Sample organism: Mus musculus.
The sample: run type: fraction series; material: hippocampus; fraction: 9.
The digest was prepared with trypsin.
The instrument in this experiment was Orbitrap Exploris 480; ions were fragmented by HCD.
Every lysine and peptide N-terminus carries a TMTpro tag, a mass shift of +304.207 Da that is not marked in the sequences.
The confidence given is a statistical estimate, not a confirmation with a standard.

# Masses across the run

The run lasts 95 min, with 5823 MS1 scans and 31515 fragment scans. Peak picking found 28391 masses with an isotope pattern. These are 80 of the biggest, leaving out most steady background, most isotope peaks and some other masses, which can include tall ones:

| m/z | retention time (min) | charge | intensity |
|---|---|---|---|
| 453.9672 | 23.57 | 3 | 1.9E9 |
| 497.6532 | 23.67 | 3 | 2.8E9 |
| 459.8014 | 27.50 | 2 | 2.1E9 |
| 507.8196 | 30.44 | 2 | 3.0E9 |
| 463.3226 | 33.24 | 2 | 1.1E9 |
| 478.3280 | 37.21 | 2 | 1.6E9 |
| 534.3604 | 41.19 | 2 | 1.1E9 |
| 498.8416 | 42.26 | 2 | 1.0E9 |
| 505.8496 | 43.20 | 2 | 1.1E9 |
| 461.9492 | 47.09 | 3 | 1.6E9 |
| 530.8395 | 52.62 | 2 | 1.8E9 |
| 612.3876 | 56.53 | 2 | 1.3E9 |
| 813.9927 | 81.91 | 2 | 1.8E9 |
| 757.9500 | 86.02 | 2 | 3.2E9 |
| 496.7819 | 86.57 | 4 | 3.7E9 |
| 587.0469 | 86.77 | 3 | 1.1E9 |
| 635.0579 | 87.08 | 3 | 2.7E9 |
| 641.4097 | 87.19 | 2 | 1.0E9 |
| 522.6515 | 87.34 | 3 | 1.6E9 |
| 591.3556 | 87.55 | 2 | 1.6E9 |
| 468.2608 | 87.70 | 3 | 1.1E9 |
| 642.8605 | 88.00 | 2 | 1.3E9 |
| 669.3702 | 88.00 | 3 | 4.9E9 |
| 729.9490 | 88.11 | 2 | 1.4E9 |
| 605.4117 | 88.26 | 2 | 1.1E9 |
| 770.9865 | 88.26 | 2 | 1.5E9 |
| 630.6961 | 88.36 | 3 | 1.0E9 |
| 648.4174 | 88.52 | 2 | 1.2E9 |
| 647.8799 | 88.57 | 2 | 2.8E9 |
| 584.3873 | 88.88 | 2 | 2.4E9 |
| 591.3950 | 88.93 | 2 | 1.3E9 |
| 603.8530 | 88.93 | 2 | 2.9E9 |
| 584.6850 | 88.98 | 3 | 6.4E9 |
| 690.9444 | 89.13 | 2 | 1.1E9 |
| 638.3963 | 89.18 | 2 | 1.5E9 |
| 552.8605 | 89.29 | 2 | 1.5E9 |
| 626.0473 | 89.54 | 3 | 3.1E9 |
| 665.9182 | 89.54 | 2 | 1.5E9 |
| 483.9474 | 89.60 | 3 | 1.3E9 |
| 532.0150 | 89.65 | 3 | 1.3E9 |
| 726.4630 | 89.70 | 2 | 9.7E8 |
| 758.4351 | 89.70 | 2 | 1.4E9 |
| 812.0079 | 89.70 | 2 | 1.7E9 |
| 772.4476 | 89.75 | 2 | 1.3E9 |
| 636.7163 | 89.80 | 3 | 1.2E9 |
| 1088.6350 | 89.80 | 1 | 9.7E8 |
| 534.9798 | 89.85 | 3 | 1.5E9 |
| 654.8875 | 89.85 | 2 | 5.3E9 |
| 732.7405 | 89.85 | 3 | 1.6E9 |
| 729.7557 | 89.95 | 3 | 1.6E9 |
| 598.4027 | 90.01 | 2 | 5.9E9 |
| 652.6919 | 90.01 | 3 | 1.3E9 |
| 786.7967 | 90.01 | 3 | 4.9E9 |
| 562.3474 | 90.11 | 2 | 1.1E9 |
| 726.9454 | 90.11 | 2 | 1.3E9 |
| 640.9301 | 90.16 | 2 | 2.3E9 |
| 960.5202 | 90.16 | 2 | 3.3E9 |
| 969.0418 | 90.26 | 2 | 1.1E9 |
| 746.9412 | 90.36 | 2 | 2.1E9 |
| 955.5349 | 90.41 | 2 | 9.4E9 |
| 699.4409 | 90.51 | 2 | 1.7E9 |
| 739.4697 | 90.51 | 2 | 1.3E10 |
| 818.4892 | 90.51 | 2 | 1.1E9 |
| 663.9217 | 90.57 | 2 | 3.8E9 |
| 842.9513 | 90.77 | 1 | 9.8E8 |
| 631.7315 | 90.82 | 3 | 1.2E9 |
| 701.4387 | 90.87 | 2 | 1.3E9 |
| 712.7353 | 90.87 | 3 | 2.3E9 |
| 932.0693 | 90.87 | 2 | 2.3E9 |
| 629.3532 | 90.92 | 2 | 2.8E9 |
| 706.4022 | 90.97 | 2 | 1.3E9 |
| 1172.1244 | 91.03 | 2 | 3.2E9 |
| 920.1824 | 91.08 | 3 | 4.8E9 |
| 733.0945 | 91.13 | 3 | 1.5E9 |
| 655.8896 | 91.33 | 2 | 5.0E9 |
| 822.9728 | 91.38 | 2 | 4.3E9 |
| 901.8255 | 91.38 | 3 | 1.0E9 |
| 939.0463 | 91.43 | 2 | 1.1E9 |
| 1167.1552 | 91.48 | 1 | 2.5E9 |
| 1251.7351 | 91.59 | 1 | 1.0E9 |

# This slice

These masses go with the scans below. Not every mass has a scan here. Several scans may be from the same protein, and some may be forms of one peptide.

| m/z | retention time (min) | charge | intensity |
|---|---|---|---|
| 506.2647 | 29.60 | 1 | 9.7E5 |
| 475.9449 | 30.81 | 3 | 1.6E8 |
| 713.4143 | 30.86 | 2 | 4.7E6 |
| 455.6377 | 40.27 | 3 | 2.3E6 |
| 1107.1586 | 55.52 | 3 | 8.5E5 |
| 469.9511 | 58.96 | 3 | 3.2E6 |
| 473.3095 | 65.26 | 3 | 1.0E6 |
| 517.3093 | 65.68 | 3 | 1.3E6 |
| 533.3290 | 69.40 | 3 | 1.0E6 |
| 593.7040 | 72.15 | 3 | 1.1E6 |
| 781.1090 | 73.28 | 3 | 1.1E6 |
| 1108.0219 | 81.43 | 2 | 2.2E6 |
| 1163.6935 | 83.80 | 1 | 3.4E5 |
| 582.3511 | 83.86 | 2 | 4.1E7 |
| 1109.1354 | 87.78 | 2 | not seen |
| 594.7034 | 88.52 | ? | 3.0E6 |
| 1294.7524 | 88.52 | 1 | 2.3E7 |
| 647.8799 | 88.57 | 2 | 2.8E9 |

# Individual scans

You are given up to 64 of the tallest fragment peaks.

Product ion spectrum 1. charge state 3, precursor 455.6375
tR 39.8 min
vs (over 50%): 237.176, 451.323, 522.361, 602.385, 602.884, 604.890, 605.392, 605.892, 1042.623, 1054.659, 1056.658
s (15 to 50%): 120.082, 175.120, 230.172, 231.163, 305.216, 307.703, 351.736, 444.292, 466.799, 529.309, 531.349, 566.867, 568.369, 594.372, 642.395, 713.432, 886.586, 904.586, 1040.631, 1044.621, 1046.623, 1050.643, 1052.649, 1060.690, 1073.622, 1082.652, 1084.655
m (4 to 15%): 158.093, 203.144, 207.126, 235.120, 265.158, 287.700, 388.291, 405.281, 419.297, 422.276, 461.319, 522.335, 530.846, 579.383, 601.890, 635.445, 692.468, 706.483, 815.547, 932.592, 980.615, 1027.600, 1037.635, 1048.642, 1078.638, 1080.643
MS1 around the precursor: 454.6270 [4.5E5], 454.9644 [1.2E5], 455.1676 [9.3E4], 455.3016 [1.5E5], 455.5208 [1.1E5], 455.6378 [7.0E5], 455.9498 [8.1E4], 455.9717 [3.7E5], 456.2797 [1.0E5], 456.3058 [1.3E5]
Peptide call: RPTALAK
Reliability: 98%
Other candidates: n/a
Protein: 1-phosphatidylinositol 3-phosphate 5-kinase (Pikfyve, Q9Z1T6)
Fragment matches: 451.323 y1, 522.361 y2, 305.216 cleaved tag, 713.432 b4-NH3, 904.586 y6, 642.395 b3-NH3, 231.163 b1++, 635.445 y3, 461.319 b1, 422.276 b5++, 706.483 y4

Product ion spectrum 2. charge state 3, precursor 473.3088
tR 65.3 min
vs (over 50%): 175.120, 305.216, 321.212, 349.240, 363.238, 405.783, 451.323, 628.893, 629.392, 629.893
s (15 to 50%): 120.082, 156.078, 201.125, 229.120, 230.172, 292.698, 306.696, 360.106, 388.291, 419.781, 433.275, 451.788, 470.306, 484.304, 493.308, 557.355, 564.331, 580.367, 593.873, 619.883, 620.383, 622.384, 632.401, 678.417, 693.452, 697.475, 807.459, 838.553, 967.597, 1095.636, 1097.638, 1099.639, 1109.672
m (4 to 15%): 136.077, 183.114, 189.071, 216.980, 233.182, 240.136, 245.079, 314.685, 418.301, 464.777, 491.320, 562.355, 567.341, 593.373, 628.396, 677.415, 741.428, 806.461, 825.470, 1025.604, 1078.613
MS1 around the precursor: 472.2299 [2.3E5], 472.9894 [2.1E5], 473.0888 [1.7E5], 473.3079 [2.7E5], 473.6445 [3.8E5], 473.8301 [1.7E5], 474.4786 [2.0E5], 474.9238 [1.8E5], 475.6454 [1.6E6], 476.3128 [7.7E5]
Peptide call: IHVALEK
Reliability: 85%
Other candidates: n/a
Protein: E3 ubiquitin-protein ligase TRIM21 (Trim21, Q921V6)
Fragment matches: 451.323 y1, 305.216 cleaved tag, 363.238 b4++, 580.367 y2, 484.304 b6++, 419.781 b5++, 693.452 y3, 838.553 b5, 967.597 b6, 418.301 b1, 562.355 y2-H2O

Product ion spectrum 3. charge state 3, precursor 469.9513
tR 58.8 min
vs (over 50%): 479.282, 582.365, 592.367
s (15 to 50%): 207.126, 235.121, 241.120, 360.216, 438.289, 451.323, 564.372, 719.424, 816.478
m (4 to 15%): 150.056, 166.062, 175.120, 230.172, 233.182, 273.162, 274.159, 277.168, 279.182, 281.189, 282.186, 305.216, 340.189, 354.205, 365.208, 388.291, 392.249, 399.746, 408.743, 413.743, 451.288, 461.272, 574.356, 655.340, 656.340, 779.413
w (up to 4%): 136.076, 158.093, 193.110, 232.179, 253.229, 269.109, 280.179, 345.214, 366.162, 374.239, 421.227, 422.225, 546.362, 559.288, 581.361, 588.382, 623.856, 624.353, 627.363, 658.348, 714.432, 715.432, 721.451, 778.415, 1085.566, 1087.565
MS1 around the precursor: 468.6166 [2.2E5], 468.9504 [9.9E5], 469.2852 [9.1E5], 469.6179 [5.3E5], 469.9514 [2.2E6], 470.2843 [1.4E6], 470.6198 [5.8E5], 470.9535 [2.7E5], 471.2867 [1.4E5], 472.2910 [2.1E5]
Peptide call: SSIPHMK
Reliability: 99%
Other candidates: n/a
Protein: NHS-like protein 2 (Nhsl2, B1AXH1)
Fragment matches: 592.367 b3, 479.282 b2, 582.365 y2, 451.323 y1, 564.372 a3, 235.121 int(PH), 360.216 y3++, 719.424 y3, 816.478 y4, 207.126 int(PH-CO), 392.249 b1, 461.272 b2-H2O, 574.356 b3-H2O, 408.743 y4++, 451.288 a2, 305.216 cleaved tag, 413.743 b5++, 269.109 int(HM), 366.162 int(PHM)

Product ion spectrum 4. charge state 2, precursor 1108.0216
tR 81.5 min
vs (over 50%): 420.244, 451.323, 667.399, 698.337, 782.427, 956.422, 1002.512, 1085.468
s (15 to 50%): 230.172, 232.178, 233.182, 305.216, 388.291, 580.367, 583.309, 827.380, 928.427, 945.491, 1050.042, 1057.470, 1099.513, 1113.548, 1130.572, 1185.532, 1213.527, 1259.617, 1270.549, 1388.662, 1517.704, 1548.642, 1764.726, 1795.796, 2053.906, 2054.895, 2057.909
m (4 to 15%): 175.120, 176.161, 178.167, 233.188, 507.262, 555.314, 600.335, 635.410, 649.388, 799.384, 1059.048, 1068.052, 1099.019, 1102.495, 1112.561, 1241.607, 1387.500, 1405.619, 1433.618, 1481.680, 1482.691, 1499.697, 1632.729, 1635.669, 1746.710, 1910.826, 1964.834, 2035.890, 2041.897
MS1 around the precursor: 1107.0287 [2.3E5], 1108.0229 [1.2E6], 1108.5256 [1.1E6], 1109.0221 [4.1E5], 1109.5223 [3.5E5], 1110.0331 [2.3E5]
Peptide call: DYDEEEQGYDSEK
Reliability: 99%
Other candidates: n/a
Protein: Serine and arginine-rich splicing factor 11 (Srsf11, E9Q6E5)
Fragment matches: 698.337 b3, 667.399 y3, 420.244 b1, 451.323 y1, 1002.512 y6, 956.422 b5, 1085.468 b6, 782.427 y4, 1213.527 b7, 1548.642 b10, 827.380 b4, 305.216 cleaved tag, 1057.470 a6, 1270.549 b8, 1113.548 y7-NH3, 1259.617 y8, 928.427 a5, 1130.572 y7, 580.367 y2, 945.491 y5, 1185.532 a7, 1517.704 y10, 583.309 b2, 1388.662 y9, 1099.513 parent-NH3++, 1795.796 y12, 1764.726 b12, 1433.618 b9, 1241.607 y8-H2O, 1499.697 y10-H2O, 649.388 y3-H2O, 799.384 a4, 1405.619 a9, 1632.729 y11, 1099.019 parent-H2O++, 1112.561 y7-H2O, 1635.669 b11, 555.314 a2, 1746.710 b12-H2O

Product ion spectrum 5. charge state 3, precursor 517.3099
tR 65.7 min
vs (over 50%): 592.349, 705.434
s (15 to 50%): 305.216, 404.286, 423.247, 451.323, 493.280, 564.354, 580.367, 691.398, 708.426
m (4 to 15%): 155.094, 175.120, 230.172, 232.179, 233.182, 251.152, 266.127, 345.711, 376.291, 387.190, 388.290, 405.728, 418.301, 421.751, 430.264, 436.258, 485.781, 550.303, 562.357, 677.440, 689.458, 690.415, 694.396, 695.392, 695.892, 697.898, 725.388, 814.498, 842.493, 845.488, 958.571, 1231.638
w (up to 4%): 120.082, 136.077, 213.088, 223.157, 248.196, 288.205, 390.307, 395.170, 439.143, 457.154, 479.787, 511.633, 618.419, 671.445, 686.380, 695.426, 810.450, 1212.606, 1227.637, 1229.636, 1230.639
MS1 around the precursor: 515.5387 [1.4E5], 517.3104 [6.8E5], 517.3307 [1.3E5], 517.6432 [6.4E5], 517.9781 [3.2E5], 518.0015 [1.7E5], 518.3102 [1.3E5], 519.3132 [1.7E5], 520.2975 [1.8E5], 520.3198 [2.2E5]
Peptide call: MGVLHQEK
Reliability: 99%
Other candidates: n/a
Protein: Forkhead box protein O1 (Foxo1, Q9R1E0)
Fragment matches: 592.349 b3, 705.434 b4, 493.280 b2, 451.323 y1, 580.367 y2, 708.426 y3, 564.354 a3, 423.247 y4++, 305.216 cleaved tag, 691.398 y3-NH3, 436.258 b1, 677.440 a4, 845.488 y4, 266.127 int(HQ), 562.357 y2-H2O, 251.152 int(LH), 421.751 b5++, 814.498 a5, 842.493 b5, 690.415 y3-H2O, 345.711 y3-H2O++, 958.571 y5, 485.781 b6++, 550.303 b7++, 395.170 int(HQE), 511.633 parent-NH3+++, 223.157 int(LH-CO), 479.787 y5++

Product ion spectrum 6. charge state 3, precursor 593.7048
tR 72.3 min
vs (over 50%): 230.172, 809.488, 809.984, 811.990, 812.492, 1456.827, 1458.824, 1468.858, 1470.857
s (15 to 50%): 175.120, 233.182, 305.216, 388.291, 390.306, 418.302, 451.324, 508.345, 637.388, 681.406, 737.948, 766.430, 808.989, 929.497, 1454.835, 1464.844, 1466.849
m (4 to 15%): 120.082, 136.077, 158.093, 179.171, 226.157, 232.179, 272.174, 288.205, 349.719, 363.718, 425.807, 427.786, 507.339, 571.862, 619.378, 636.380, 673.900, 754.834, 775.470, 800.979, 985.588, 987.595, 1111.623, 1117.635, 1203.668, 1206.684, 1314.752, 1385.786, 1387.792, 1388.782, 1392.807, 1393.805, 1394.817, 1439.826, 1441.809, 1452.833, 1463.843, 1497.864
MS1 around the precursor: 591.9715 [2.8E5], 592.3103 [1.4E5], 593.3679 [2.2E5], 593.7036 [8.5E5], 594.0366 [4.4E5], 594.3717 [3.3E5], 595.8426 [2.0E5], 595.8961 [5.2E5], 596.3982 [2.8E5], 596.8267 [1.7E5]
Peptide call: IKYEEGK
Reliability: 99%
Other candidates: n/a
Protein: Anoctamin-4 (Ano4, Q8C5H1)
Fragment matches: 451.324 y1, 305.216 cleaved tag, 418.302 b1, 929.497 y5, 508.345 y2, 637.388 y3, 766.430 y4, 390.306 a1, 681.406 y6++, 136.077 imm Y, 571.862 b4++, 636.380 b5++, 425.807 b2++, 507.339 b3++, 619.378 y3-H2O

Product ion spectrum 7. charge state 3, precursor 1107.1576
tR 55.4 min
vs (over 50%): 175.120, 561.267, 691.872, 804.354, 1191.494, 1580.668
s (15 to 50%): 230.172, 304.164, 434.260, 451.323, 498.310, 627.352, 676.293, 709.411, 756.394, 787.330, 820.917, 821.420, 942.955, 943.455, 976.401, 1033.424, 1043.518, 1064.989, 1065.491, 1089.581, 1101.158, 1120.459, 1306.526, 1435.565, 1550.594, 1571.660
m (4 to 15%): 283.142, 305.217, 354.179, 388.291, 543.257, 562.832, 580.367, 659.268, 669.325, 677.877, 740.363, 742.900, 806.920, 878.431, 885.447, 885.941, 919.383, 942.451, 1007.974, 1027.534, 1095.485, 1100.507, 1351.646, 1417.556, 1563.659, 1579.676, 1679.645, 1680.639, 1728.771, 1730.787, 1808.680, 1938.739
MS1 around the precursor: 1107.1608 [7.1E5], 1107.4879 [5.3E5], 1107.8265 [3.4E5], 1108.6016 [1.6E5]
Peptide call: EKEEEEEEEDEDASGGDQDQEER
Reliability: 99%
Other candidates: n/a
Protein: Double-strand-break repair protein rad21 homolog (Rad21, Q61550)
Fragment matches: 804.354 y6, 561.267 y4, 1191.494 y11, 175.120 y1, 691.872 b6++, 1120.459 y10, 1033.424 y9, 1065.491 b12++ 13C, 1435.565 y13, 943.455 b10++ 13C, 821.420 b8++ 13C, 756.394 b7++, 976.401 y8, 304.164 y2, 1550.594 y14, 1306.526 y12, 434.260 b1, 498.310 b3++, 820.917 b8++, 942.955 b10++, 1064.989 b12++, 787.330 y6-NH3, 676.293 y5, 1101.158 parent-H2O+++, 627.352 b5++, 885.941 b9++ 13C, 305.217 cleaved tag, 1100.507 b13++, 1680.639 y15 13C, 1417.556 y13-H2O, 919.383 y7, 885.447 b9++, 543.257 y4-H2O, 1808.680 y16, 562.832 b4++, 1679.645 y15, 659.268 y5-NH3

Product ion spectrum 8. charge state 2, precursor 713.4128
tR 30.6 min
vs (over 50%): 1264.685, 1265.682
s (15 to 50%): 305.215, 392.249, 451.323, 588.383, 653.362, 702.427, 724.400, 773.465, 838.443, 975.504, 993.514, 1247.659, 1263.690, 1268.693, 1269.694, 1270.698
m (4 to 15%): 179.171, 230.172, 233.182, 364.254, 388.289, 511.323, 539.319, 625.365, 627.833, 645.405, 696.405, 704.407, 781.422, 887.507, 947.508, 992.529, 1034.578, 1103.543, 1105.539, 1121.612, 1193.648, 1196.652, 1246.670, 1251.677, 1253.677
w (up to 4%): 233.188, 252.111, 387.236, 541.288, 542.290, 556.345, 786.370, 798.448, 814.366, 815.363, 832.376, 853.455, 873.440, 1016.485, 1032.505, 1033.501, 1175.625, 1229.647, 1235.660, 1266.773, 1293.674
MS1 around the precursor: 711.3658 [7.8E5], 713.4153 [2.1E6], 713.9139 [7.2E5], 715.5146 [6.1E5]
Peptide call: SFNAGGHK
Reliability: 99%
Other candidates: n/a
Protein: Non-selective voltage-gated ion channel VDAC2 (Vdac2, Q60930)
Fragment matches: 451.323 y1, 702.427 y4, 588.383 y2, 653.362 b3, 392.249 b1, 975.504 b7, 724.400 b4, 838.443 b6, 773.465 y5, 305.215 cleaved tag, 947.508 a7, 645.405 y3, 1034.578 y7, 781.422 b5, 887.507 y6, 539.319 b2, 696.405 a4, 704.407 parent-H2O++, 511.323 a2, 625.365 a3, 364.254 a1, 252.111 int(GGH), 387.236 y5++

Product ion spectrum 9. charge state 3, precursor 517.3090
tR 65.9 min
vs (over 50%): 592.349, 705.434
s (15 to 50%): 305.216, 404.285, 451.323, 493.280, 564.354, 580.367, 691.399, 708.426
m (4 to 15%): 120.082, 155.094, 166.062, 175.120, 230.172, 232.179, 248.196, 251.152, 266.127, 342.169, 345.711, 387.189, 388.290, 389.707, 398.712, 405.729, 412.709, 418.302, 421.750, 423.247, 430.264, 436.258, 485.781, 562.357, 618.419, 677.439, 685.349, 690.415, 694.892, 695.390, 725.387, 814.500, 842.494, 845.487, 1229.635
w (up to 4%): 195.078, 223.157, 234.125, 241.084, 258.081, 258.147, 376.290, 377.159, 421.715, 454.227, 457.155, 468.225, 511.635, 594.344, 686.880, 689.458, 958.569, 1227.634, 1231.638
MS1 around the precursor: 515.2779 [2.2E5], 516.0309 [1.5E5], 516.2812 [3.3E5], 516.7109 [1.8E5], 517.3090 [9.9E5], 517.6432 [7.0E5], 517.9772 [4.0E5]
The same precursor as scan 5 and at about the same time. Recurring here: that scan's b5++, b6++, y1, y2, y3, y4, y4++ and y5.
Peptide call: MGVLHQEK
Reliability: 99%
Other candidates: n/a
Protein: Forkhead box protein O1 (Foxo1, Q9R1E0)
Fragment matches: 592.349 b3, 705.434 b4, 493.280 b2, 580.367 y2, 451.323 y1, 708.426 y3, 564.354 a3, 691.399 y3-NH3, 305.216 cleaved tag, 423.247 y4++, 845.487 y4, 436.258 b1, 677.439 a4, 266.127 int(HQ), 421.750 b5++, 251.152 int(LH), 842.494 b5, 690.415 y3-H2O, 814.500 a5, 345.711 y3-H2O++, 562.357 y2-H2O, 485.781 b6++, 958.569 y5, 511.635 parent-NH3+++, 223.157 int(LH-CO)

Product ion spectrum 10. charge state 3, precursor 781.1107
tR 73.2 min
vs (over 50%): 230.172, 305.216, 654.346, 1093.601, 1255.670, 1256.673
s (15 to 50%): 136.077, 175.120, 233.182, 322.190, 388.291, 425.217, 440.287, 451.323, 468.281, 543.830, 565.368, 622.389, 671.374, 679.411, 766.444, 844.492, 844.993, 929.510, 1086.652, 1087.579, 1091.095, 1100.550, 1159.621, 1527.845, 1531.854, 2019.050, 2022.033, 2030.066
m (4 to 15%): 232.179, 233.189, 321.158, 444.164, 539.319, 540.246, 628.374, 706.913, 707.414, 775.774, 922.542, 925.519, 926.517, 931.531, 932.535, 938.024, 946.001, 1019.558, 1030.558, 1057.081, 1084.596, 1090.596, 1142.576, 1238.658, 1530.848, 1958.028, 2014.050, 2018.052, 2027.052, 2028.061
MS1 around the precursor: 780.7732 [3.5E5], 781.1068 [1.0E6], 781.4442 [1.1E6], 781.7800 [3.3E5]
Peptide call: YADKPAGTYSGGNK
Reliability: 99%
Other candidates: n/a
Protein: ATP-binding cassette sub-family A member 2 (Abca2, P41234)
Fragment matches: 654.346 b3, 1256.673 y10 13C, 1255.670 y10, 305.216 cleaved tag, 468.281 b1, 679.411 y4, 766.444 y5, 451.323 y1, 1087.579 y8, 844.993 y11++ 13C, 543.830 b4++, 929.510 y6, 1086.652 b4, 136.077 imm Y, 622.389 y3, 565.368 y2, 440.287 a1, 844.492 y11++, 539.319 b2, 1030.558 y7, 707.414 b8++ 13C, 946.001 b13++, 706.913 b8++

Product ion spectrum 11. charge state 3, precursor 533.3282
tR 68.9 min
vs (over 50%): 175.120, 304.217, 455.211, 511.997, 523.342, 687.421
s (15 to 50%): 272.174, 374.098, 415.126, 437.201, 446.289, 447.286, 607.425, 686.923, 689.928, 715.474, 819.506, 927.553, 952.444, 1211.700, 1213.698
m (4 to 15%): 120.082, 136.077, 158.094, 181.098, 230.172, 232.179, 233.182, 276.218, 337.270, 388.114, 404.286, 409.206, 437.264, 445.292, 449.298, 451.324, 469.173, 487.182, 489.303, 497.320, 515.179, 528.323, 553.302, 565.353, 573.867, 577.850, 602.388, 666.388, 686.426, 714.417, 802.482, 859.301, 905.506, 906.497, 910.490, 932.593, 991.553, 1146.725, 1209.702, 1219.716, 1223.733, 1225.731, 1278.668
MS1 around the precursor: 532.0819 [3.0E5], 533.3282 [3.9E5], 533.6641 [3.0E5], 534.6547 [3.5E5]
Peptide call: M[Oxidation]TILPDKR
Reliability: 99%
Other candidates: n/a
Protein: Synaptotagmin-11 (Syt11, Q9R0N3)
Fragment matches: 304.217 y2++, 511.997 parent-CH4SO+++, 523.342 y6++, 175.120 y1, 927.553 b6-CH4SO, 607.425 y2, 715.474 b4-CH4SO, 819.506 y4, 158.094 y1-NH3, 602.388 b3-CH4SO, 489.303 b2-CH4SO, 565.353 y7-NH3++, 802.482 y4-NH3, 666.388 b3, 553.302 b2, 1146.725 y7, 573.867 y7++, 932.593 y5, 991.553 b6

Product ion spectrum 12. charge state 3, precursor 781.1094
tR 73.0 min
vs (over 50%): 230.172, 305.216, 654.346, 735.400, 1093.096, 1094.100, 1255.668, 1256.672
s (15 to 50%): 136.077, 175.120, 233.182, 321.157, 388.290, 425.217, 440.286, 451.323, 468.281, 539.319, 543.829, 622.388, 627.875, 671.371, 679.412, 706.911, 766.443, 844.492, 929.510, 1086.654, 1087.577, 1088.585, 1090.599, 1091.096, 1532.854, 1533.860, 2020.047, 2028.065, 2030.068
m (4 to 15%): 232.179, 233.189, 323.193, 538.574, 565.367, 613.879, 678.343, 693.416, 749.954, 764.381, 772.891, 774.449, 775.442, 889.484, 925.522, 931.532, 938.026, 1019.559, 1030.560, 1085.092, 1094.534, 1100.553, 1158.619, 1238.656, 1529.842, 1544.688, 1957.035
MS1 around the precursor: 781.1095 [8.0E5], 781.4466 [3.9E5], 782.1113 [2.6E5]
The same precursor as scan 10 and at about the same time. The peaks in common include scan 10's y3, y4, y5, y6, y7, y8, y10 and y11++.
Peptide call: YADKPAGTYSGGNK
Reliability: 99%
Other candidates: n/a
Protein: ATP-binding cassette sub-family A member 2 (Abca2, P41234)
Fragment matches: 654.346 b3, 305.216 cleaved tag, 1256.672 y10 13C, 1255.668 y10, 766.443 y5, 451.323 y1, 468.281 b1, 679.412 y4, 543.829 b4++, 622.388 y3, 1088.585 y8 13C, 929.510 y6, 1087.577 y8, 136.077 imm Y, 1086.654 b4, 844.492 y11++, 440.286 a1, 627.875 b6++, 706.911 b8++, 539.319 b2, 1030.560 y7, 775.442 parent-NH3+++, 1158.619 y9, 565.367 y2

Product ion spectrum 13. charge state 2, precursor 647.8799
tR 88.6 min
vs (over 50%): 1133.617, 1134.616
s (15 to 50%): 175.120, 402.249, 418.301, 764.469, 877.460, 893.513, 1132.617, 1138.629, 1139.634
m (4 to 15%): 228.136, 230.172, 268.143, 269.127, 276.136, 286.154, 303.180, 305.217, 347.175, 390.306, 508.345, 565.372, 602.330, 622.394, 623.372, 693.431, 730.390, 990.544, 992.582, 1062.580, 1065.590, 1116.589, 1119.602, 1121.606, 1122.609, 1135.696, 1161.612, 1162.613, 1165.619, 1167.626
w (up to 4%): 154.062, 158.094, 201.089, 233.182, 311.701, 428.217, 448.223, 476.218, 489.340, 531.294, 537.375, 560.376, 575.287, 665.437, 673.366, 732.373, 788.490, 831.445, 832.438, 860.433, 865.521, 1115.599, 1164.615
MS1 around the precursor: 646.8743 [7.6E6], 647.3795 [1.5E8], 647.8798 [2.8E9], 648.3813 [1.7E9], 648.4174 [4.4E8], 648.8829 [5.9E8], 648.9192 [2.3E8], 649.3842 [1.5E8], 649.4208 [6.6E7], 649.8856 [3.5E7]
Peptide call: LFGAAEVQR
Reliability: 99%
Other candidates: n/a
Protein: Spectrin alpha chain, non-erythrocytic 1 (Sptan1, P16546)
Fragment matches: 175.120 y1, 893.513 b6, 877.460 y8, 402.249 y3, 764.469 b5, 418.301 b1, 693.431 b4, 730.390 y7, 390.306 a1, 305.217 cleaved tag, 286.154 y2-NH3, 622.394 b3, 565.372 b2, 303.180 y2, 276.136 int(FGA), 992.582 b7, 347.175 int(FGAA), 602.330 y5, 428.217 int(AEVQ), 158.094 y1-NH3, 531.294 y4, 537.375 a2, 860.433 y8-NH3, 865.521 a6, 665.437 a4, 673.366 y6

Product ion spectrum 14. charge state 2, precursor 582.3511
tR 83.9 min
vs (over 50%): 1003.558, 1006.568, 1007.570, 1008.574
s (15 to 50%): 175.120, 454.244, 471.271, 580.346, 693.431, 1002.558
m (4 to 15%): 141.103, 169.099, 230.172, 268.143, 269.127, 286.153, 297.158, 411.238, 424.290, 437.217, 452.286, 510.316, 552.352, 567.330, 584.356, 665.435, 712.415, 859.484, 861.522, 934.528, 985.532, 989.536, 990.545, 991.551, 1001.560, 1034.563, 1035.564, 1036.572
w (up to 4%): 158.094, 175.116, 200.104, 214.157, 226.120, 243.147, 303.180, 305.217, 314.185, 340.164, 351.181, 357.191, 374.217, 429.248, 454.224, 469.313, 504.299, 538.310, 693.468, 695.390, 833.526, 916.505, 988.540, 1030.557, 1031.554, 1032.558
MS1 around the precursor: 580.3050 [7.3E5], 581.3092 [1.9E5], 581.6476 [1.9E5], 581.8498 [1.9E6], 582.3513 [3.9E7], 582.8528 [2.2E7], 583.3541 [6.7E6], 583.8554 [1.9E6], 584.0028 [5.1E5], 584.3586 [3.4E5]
Peptide call: FQIPAQR
Reliability: 99%
Other candidates: n/a
Protein: Phytanoyl-CoA hydroxylase-interacting protein (Phyhip, Q8K0S0)
Fragment matches: 580.346 b2, 175.120 y1, 454.244 y4-NH3, 471.271 y4, 693.431 b3, 452.286 b1, 665.435 a3, 297.158 int(PAQ), 712.415 y6, 286.153 y2-NH3, 424.290 a1, 584.356 y5, 567.330 y5-NH3, 861.522 b5, 552.352 a2, 303.180 y2, 357.191 y3-NH3, 158.094 y1-NH3, 695.390 y6-NH3, 305.217 cleaved tag, 374.217 y3, 833.526 a5

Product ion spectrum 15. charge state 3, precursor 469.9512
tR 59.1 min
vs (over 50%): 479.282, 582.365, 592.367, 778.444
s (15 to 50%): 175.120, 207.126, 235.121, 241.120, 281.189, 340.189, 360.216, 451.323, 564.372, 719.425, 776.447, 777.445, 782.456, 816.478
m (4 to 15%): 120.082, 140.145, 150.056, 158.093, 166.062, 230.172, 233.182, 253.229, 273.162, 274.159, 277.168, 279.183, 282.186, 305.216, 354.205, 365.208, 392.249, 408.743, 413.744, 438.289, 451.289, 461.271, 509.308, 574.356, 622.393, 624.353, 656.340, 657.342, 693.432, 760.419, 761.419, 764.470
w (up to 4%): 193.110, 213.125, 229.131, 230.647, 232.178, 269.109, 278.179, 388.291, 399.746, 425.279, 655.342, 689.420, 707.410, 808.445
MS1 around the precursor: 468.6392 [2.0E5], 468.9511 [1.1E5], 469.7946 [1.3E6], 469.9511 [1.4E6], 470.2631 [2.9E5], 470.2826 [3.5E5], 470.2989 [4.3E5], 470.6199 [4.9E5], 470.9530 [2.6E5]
Same precursor as scan 3 and at about the same time. The peaks in common include that scan's b3, b5++, y1, y2, y3, y3++, y4 and y4++.
Peptide call: SSIPHMK
Reliability: 99%
Other candidates: n/a
Protein: NHS-like protein 2 (Nhsl2, B1AXH1)
Fragment matches: 592.367 b3, 479.282 b2, 582.365 y2, 451.323 y1, 564.372 a3, 235.121 int(PH), 360.216 y3++, 719.425 y3, 207.126 int(PH-CO), 816.478 y4, 461.271 b2-H2O, 574.356 b3-H2O, 392.249 b1, 305.216 cleaved tag, 408.743 y4++, 413.744 b5++, 451.289 a2, 689.420 b4, 269.109 int(HM)

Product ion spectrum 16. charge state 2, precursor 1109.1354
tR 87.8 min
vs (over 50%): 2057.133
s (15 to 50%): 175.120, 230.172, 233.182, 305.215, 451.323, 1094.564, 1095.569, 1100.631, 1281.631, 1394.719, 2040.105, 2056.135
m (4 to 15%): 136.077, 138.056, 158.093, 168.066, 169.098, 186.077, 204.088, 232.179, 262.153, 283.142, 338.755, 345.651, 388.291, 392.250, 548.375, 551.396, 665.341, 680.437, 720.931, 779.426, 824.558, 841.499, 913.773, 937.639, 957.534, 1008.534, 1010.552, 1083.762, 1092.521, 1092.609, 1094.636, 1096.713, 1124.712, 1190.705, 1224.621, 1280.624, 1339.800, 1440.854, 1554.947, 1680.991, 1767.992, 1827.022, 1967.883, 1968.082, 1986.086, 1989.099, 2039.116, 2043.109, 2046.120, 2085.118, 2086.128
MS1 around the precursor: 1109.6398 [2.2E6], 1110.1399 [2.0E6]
Peptide call: SKLGESQTLQQFSR
Reliability: 99%
Other candidates: n/a
Protein: Spectrin alpha chain, non-erythrocytic 1 (Sptan1, P16546)
Fragment matches: 175.120 y1, 305.215 cleaved tag, 1100.631 parent-NH3++, 1095.569 y9 13C, 1094.564 y9, 1280.624 y11, 937.639 b3, 392.250 b1, 158.093 y1-NH3, 665.341 y5, 824.558 b2, 1680.991 b10, 262.153 y2

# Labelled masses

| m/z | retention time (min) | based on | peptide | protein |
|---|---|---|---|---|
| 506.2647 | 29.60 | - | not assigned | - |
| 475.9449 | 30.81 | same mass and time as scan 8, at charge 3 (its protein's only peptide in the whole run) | SFNAGGHK | Vdac2 (rests on one peptide) |
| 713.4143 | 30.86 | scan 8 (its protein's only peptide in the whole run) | SFNAGGHK | Vdac2 (rests on one peptide) |
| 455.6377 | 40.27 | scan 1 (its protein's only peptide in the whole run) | RPTALAK | Pikfyve (rests on one peptide) |
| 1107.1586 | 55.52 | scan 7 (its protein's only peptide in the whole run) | EKEEEEEEEDEDASGGDQDQEER | Rad21 (rests on one peptide) |
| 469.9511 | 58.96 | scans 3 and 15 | SSIPHMK | Nhsl2 |
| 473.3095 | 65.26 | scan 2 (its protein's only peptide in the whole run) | IHVALEK | Trim21 (rests on one peptide) |
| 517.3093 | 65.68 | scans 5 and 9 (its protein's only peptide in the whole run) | MGVLHQEK | Foxo1 (rests on one peptide) |
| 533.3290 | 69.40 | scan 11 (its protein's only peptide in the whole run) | M[Oxidation]TILPDKR | Syt11 (rests on one peptide) |
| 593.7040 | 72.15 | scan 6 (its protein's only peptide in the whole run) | IKYEEGK | Ano4 (rests on one peptide) |
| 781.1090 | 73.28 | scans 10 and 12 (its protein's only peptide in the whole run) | YADKPAGTYSGGNK | Abca2 (rests on one peptide) |
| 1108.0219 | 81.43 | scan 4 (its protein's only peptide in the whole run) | DYDEEEQGYDSEK | Srsf11 (rests on one peptide) |
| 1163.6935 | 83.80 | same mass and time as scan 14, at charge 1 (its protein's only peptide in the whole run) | FQIPAQR | Phyhip (rests on one peptide) |
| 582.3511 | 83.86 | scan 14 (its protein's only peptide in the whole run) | FQIPAQR | Phyhip (rests on one peptide) |
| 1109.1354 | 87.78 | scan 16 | SKLGESQTLQQFSR | Sptan1 |
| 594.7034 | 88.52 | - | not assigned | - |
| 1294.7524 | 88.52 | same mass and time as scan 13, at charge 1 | LFGAAEVQR | Sptan1 |
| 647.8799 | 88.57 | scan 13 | LFGAAEVQR | Sptan1 |

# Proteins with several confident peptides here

- Scans 13 and 16: 2 peptides of Spectrin alpha chain, non-erythrocytic 1 (Sptan1, P16546). These scans cover residues 251-259 and 1545-1558 of its 2472 residues.